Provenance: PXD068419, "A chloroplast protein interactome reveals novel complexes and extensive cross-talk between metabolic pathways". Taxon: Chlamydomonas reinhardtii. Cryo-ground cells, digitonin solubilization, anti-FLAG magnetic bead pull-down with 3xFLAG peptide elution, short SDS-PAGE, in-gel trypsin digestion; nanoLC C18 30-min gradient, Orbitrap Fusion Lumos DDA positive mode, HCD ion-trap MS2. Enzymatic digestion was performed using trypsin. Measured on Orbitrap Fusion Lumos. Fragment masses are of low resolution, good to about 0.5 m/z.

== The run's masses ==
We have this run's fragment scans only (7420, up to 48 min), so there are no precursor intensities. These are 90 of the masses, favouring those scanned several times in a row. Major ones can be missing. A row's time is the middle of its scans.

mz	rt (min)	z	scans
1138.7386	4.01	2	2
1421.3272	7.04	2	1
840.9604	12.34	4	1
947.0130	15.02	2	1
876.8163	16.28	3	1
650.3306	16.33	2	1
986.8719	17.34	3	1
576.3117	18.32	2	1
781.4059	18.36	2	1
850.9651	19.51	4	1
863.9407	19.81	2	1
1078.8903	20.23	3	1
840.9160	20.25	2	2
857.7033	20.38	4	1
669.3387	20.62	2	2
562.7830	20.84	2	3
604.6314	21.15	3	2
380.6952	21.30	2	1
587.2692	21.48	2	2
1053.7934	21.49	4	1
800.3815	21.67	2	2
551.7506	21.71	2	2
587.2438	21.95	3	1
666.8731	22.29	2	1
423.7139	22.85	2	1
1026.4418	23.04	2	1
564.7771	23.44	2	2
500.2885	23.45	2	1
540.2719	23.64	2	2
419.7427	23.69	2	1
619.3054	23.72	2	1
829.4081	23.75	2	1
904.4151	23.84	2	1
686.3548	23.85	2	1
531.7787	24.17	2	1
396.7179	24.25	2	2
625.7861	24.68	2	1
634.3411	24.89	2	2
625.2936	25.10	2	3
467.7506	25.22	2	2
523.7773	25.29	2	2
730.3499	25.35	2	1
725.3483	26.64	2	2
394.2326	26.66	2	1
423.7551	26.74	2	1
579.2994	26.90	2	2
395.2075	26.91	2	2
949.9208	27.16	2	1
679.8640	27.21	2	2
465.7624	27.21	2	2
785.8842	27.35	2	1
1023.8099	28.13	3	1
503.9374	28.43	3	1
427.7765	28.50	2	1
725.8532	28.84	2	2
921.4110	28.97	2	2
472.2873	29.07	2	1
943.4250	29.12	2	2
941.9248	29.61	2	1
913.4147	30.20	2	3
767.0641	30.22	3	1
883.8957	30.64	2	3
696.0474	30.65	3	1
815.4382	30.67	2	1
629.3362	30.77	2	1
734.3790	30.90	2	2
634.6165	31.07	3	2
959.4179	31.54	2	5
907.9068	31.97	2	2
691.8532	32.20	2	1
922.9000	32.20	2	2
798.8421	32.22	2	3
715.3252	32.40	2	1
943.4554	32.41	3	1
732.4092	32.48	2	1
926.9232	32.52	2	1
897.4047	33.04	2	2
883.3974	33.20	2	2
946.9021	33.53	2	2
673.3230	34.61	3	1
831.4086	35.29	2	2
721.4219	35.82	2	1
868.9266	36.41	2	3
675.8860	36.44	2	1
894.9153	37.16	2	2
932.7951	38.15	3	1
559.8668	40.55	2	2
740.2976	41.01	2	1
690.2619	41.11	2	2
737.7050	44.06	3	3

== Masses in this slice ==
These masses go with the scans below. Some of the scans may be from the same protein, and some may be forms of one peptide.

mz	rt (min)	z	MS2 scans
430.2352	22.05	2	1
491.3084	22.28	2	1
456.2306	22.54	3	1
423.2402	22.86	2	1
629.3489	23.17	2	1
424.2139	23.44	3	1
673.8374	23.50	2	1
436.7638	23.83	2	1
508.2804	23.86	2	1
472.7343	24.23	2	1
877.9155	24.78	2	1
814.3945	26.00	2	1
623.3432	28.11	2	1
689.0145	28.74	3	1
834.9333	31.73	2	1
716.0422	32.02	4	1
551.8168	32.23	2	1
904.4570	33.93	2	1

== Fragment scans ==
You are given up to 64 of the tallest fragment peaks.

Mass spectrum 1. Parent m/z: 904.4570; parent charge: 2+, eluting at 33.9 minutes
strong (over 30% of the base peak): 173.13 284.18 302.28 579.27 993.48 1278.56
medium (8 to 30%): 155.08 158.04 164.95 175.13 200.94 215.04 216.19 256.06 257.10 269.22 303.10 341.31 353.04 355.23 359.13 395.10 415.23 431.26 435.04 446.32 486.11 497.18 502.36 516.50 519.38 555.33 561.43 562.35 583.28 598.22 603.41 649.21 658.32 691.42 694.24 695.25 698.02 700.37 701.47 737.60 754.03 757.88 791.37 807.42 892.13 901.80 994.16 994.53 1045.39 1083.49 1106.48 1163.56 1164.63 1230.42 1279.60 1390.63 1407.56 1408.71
Peak labels:
y1-NH3 158.04
a2 173.13
y1 175.13
b2 200.94
b3-H2O 284.18
b3 302.28
y8 2+ 497.18
a5 502.36
y4 579.27
y5 694.24
y13 2+ 754.03
y6 807.42
y8 993.48
y9 1106.48
y10 1163.56
y11 1278.56
y11 isotope 1279.60
y12-NH3 1390.63
y12 1407.56
y12 isotope 1408.71
Matches: {"SLTVEDGISVIDQFER": "99%"}
From: Heterogeneous nuclear ribonucleoprotein Q acidic domain-containing protein (CHLRE_10g437450v5, A0A2K3DAA3)

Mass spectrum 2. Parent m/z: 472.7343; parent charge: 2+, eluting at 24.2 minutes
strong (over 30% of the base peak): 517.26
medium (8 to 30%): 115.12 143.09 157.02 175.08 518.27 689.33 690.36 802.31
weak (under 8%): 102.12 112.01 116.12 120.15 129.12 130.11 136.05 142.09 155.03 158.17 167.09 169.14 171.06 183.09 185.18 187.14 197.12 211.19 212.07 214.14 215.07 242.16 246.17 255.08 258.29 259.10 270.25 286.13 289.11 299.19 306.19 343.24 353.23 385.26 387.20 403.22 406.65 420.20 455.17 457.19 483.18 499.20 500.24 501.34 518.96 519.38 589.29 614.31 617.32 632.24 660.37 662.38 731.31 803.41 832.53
Peak labels:
a2 115.12
b2 143.09
y1-H2O 157.02
y1 175.08
y4 2+ 259.10
y2-NH3 289.11
y3-NH3 403.22
y4-NH3 500.24
y4 517.26
y4 isotope 518.27
y5 632.24
y6 689.33
y6 isotope 690.36
y7 802.31
y7 isotope 803.41
Matches: {"AALGDPNMR": "99%"}
From: glutamate--tRNA ligase (CHLRE_11g467547v5, A8JF35)

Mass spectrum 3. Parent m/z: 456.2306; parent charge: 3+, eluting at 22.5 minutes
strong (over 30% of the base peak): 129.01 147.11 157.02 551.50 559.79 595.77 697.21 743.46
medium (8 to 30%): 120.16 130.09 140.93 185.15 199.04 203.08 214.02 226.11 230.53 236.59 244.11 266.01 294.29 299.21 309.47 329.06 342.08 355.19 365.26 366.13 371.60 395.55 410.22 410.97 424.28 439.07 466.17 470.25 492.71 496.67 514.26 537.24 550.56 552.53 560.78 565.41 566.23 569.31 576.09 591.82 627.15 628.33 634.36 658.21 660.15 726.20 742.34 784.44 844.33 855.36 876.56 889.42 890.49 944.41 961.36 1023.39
Peak labels:
imm. F 120.16
y1-H2O 129.01
y1 147.11
a2 157.02
b2 185.15
y2 294.29
b4 299.21
y3 365.26
b5-NH3 410.22
b11 2+ 537.24
y5 569.31
y11 2+ 591.82
y6 697.21
b9 855.36
Matches: {"IAGGQDKQGFAM(ox)K": "99%"}
From: 40S ribosomal protein S6 (CHLRE_09g400650v5, A8J1G8)

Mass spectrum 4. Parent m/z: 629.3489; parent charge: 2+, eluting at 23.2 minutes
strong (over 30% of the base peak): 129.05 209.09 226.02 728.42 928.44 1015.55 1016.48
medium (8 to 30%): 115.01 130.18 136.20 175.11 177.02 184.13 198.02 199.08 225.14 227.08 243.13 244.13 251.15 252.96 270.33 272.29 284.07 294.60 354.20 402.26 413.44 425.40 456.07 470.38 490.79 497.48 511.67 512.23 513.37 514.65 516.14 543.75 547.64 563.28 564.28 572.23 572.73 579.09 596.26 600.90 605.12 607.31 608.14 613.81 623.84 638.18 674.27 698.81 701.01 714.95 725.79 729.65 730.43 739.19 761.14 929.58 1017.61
Peak labels:
y1 175.11
b2-H2O 225.14
b2-NH3 226.02
b2 243.13
y2 272.29
b5-H2O 512.23
y7 728.42
y9 928.44
y10 1015.55
y10 isotope 1016.48
Matches: {"NKSSIVTAQGPR": "99%"}
From: Uncharacterized protein (CHLRE_07g340200v5, A8ITK6)

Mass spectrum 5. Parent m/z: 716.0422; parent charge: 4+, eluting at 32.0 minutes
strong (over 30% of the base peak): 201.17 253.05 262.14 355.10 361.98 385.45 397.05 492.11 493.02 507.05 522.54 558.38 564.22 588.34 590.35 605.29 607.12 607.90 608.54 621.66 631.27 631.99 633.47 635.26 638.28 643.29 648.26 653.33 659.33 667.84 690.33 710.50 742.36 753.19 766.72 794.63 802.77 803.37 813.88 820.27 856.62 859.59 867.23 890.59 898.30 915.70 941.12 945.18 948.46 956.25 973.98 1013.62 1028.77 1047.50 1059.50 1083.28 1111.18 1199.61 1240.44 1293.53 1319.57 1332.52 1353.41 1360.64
Peak labels: -
Matches: no confident match

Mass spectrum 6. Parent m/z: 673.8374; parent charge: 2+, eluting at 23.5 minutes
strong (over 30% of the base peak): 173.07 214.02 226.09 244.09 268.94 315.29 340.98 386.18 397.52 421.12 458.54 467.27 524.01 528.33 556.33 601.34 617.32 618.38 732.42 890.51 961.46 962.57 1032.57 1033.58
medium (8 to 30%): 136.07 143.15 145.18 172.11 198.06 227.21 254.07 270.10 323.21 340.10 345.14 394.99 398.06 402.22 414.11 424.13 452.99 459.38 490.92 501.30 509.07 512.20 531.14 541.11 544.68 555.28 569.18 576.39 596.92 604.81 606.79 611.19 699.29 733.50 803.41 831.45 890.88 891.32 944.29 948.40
Peak labels:
b2 143.15
b3-H2O 226.09
b3 244.09
b4 315.29
b5 386.18
y8 2+ 402.22
y6 617.32
y6 isotope 618.38
y7 732.42
y7 isotope 733.50
y8 803.41
y9 890.51
y10 961.46
y10 isotope 962.57
y11 1032.57
y11 isotope 1033.58
Matches: {"AATAAASADASAVNR": "99%"}
From: Rhodanese domain-containing protein (CHLRE_09g416850v5, A0A2K3DG19)

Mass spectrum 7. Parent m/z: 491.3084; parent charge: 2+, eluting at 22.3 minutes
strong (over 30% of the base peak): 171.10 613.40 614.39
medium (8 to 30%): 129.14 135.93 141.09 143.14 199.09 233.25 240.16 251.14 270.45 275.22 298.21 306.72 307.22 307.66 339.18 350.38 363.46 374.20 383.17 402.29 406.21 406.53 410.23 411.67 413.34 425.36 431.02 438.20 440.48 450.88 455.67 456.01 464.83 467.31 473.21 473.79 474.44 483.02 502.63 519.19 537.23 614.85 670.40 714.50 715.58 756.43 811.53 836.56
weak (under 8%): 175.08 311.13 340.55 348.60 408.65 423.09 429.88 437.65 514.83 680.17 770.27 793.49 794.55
Peak labels: -
Matches: unidentified

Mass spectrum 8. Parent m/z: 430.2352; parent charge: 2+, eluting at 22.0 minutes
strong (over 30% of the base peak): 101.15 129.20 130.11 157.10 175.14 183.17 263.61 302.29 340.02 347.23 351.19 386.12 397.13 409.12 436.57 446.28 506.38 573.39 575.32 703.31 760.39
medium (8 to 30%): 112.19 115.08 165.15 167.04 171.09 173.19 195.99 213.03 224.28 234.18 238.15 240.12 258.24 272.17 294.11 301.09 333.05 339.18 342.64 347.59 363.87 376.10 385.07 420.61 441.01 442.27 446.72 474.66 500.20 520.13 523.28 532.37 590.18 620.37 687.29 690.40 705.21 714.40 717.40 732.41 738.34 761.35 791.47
Peak labels:
a2 129.20
b2 157.10
y1 175.14
y3 347.23
y4 446.28
y5 575.32
y6 703.31
y7 760.39
y7 isotope 761.35
Matches: {"VGQEVTAR": "99%"}
From: DIRP domain-containing protein (CHLRE_13g570150v5, A0A2K3CZM3)

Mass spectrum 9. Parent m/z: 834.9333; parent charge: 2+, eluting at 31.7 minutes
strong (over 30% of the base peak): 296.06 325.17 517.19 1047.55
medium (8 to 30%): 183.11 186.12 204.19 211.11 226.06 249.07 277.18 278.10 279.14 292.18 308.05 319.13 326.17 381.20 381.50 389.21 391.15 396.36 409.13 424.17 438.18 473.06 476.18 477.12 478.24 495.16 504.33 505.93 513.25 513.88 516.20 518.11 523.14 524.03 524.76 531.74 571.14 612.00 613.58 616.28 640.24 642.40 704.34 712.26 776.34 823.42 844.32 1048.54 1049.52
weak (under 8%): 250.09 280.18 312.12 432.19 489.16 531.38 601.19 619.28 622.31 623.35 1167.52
Peak labels:
y2-H2O 186.12
y2 204.19
b3-H2O 278.10
b3 296.06
y3 319.13
a4 381.20
b4-H2O 391.15
b4 409.13
y4 432.19
a5 495.16
y5-H2O 513.25
b5 523.14
y5 531.38
b6 622.31
y9 1047.55
y9 isotope 1048.54
Matches: {"(pyro)-QSPINVPQYQVLDGK": "99%"}
From: Carbonic anhydrase 1 (CAH1, P20507)

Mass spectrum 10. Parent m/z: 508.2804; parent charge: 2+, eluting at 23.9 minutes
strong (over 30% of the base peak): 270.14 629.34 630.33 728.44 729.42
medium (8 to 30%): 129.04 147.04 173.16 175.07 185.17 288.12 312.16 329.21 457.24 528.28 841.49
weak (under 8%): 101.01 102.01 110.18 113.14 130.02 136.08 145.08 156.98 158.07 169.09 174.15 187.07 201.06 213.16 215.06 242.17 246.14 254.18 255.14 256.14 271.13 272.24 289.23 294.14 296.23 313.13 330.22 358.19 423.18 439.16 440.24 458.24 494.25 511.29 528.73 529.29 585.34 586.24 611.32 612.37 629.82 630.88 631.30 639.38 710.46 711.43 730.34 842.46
Peak labels:
a2 147.04
b2 or y1 175.07
y2-H2O 254.18
y2-NH3 255.14
b3-H2O 270.14
y2 272.24
b3 288.12
y3-NH3 312.16
y3 329.21
y4-NH3 440.24
y4 457.24
y4 isotope 458.24
y5-NH3 511.29
y5 528.28
y6-H2O 611.32
y6 629.34
y7-H2O 710.46
y7 728.44
y7 isotope 729.42
y8 or b9 841.49
Matches: {"SSIVTAQGPR": "99%"}
From: Uncharacterized protein (CHLRE_07g340200v5, A8ITK6)

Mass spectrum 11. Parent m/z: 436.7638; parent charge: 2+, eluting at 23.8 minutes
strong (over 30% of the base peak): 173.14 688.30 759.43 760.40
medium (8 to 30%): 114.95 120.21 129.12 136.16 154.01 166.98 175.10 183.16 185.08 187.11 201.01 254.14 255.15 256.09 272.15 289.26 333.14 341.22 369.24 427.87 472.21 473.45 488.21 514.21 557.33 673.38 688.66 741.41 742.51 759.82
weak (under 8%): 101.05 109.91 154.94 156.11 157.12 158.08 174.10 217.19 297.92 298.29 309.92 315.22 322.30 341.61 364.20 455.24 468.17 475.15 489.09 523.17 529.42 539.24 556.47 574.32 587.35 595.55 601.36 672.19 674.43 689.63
Peak labels: -
Matches: unknown

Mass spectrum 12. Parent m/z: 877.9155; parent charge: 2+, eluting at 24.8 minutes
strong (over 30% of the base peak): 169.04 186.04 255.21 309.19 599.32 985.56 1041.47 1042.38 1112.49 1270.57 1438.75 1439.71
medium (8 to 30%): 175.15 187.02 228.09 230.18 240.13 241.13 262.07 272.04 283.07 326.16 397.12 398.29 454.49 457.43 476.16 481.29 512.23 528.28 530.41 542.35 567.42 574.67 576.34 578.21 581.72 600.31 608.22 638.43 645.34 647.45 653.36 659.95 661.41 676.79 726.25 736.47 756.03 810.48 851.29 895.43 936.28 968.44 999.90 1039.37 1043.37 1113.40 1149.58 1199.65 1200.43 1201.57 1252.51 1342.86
Peak labels:
y1 175.15
b3 186.04
y2 272.04
y3-NH3 326.16
y6 528.28
y7 599.32
y13 1041.47
y13 isotope 1042.38
y14 1112.49
y14 isotope 1113.40
y15 1199.65
y16 1270.57
y18 1438.75
y18 isotope 1439.71
Matches: {"GGAMPAASAGGGGVDAAGGAPR": "99%"}
From: Rhodanese domain-containing protein (CHLRE_09g416850v5, A0A2K3DG19)

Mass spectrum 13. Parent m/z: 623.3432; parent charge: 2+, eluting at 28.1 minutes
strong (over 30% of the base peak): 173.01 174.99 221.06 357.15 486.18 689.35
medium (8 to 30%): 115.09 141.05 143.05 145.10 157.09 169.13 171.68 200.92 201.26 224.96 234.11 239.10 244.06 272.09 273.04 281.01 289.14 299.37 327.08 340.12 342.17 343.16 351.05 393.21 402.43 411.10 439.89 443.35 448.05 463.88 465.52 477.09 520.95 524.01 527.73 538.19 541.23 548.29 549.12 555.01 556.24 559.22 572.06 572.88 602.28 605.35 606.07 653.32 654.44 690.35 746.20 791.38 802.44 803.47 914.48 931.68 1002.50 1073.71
Peak labels:
a2 145.10
y1-H2O 157.09
b2 173.01
y1 174.99
b3 244.06
y2-NH3 272.09
y2 289.14
y11 2+ 572.88
y5 602.28
y6 689.35
y6 isotope 690.35
y7 802.44
y8-NH3 914.48
y9 1002.50
Matches: {"TAAAEISTVINR": "99%"}
From: SRCR domain-containing protein (CHLRE_04g219050v5, A0A2K3DU40)

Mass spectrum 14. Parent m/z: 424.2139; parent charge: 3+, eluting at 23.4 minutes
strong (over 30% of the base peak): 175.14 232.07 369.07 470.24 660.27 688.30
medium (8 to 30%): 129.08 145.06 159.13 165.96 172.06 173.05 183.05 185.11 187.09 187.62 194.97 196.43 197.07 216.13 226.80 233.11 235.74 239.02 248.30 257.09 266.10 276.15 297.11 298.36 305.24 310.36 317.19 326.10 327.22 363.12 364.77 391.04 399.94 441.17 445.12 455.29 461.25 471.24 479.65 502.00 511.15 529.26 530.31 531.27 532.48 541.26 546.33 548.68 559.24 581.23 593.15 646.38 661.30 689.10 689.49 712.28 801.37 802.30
Peak labels:
b2 2+ 172.06
y1 175.14
y2 232.07
b2-NH3 326.10
y3 369.07
y4 470.24
y4 isotope 471.24
b4-H2O 541.26
b9 2+ 548.68
b4 559.24
b5 688.30
b5 isotope 689.10
y6 712.28
b6 801.37
b6 isotope 802.30
Matches: {"WRESEITHGR": "99%"}
From: Light-harvesting complex stress-related protein 3.1, chloroplastic (LHCSR3.1, P0DO19) (or a close relative)

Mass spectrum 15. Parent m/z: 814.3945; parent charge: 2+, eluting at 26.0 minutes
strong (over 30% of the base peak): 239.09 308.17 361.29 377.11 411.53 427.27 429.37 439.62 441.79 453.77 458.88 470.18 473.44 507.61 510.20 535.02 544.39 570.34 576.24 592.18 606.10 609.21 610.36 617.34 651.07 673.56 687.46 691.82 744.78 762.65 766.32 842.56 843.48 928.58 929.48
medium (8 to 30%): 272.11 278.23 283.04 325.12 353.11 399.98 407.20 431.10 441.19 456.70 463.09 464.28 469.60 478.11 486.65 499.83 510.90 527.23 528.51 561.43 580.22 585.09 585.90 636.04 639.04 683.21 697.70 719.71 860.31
Peak labels: -
Matches: unidentified

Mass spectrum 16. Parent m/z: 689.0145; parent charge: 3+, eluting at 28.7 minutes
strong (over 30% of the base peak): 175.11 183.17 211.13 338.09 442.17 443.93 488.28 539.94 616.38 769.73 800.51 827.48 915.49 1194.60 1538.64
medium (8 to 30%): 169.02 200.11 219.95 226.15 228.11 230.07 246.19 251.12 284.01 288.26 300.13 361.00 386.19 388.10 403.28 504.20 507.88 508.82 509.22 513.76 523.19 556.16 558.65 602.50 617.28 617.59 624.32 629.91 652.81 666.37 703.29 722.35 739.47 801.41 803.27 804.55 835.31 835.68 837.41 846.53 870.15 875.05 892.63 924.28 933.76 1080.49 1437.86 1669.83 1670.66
Peak labels:
b2-NH3 169.02
y1 175.11
y2 288.26
y4 488.28
b5-H2O 509.22
y13 3+ 513.76
y9 2+ 539.94
y5 616.38
b11-H2O 2+ 624.32
y11-H2O 2+ 652.81
y13 2+ 769.73
y7 800.51
y14 2+ 835.68
y8 915.49
y13 1538.64
y14 1669.83
y14 isotope 1670.66
Matches: {"GKPIMTDEDYDALKAELR": "99%"}
From: Uncharacterized protein (CHLRE_07g340200v5, A8ITK6)

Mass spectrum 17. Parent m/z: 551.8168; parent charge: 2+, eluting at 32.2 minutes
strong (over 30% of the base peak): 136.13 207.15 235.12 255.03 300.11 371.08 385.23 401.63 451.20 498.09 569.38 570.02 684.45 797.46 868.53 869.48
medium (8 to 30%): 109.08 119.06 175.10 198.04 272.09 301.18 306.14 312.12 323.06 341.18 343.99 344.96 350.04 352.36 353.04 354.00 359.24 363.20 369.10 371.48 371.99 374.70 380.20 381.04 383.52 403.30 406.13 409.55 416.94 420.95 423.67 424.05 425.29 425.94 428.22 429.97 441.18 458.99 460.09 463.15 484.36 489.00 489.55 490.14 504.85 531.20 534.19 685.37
Peak labels:
imm. Y 136.13
y1 175.10
a2 207.15
b2 235.12
y2 272.09
b3 306.14
y3 385.23
b5 534.19
y5 569.38
y6 684.45
y6 isotope 685.37
y7 797.46
y8 868.53
y8 isotope 869.48
Matches: {"AYALDALLPR": "99%"}
From: Uncharacterized protein (CHLRE_02g144005v5, A0A2K3E3X9)

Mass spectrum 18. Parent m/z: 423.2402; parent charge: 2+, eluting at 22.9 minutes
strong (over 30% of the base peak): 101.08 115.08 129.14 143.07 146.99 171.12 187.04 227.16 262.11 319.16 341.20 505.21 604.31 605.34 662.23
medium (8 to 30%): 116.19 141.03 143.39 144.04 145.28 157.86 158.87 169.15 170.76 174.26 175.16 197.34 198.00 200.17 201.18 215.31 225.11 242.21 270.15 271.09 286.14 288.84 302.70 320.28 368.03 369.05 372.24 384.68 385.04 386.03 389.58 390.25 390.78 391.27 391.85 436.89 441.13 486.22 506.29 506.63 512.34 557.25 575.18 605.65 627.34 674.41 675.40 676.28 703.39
Peak labels:
a2 115.08
y1-H2O 129.14
b2 143.07
y1 146.99
y2-H2O 200.17
b3 242.21
y6 2+ 302.70
y3 319.16
b4 341.20
y4-H2O 372.24
y4 390.25
y5 505.21
y5 isotope 506.29
y6 604.31
y6 isotope 605.34
y7 703.39
Matches: {"AAVVDATAK": "99%"}
From: Pherophorin domain-containing protein (CHLRE_07g330750v5, A0A2K3DJV6)

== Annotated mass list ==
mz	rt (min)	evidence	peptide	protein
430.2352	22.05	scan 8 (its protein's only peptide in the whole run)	VGQEVTAR	DIRP domain-containing protein (A0A2K3CZM3) (rests on one peptide)
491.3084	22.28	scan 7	unknown	-
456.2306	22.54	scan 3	IAGGQDKQGFAM(ox)K	40S ribosomal protein S6 (A8J1G8)
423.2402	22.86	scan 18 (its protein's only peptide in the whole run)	AAVVDATAK	Pherophorin domain-containing protein (A0A2K3DJV6) (rests on one peptide)
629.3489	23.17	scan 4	NKSSIVTAQGPR	Uncharacterized protein (A8ITK6)
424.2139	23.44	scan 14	WRESEITHGR	LHCSR3.1 (or a close relative)
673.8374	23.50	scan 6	AATAAASADASAVNR	Rhodanese domain-containing protein (A0A2K3DG19)
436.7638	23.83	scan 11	unknown	-
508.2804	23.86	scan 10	SSIVTAQGPR	Uncharacterized protein (A8ITK6)
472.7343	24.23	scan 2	AALGDPNMR	glutamate--tRNA ligase (A8JF35)
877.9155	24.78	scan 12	GGAMPAASAGGGGVDAAGGAPR	Rhodanese domain-containing protein (A0A2K3DG19)
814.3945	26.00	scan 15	unknown	-
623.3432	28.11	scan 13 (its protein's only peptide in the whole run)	TAAAEISTVINR	SRCR domain-containing protein (A0A2K3DU40) (rests on one peptide)
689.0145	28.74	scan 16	GKPIMTDEDYDALKAELR	Uncharacterized protein (A8ITK6)
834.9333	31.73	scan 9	(pyro)-QSPINVPQYQVLDGK	CAH1
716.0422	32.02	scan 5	unknown	-
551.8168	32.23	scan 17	AYALDALLPR	Uncharacterized protein (A0A2K3E3X9)
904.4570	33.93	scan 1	SLTVEDGISVIDQFER	Heterogeneous nuclear ribonucleoprotein Q acidic domain-containing protein (A0A2K3DAA3)

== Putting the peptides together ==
- Scans 4, 10 and 16: 3 peptides of Uncharacterized protein (CHLRE_07g340200v5, A8ITK6). These scans cover residues 137-166 of its 333 residues.
- Scans 6 and 12: 2 peptides of Rhodanese domain-containing protein (CHLRE_09g416850v5, A0A2K3DG19). These scans cover residues 718-739 and 1357-1371 of its 1690 residues.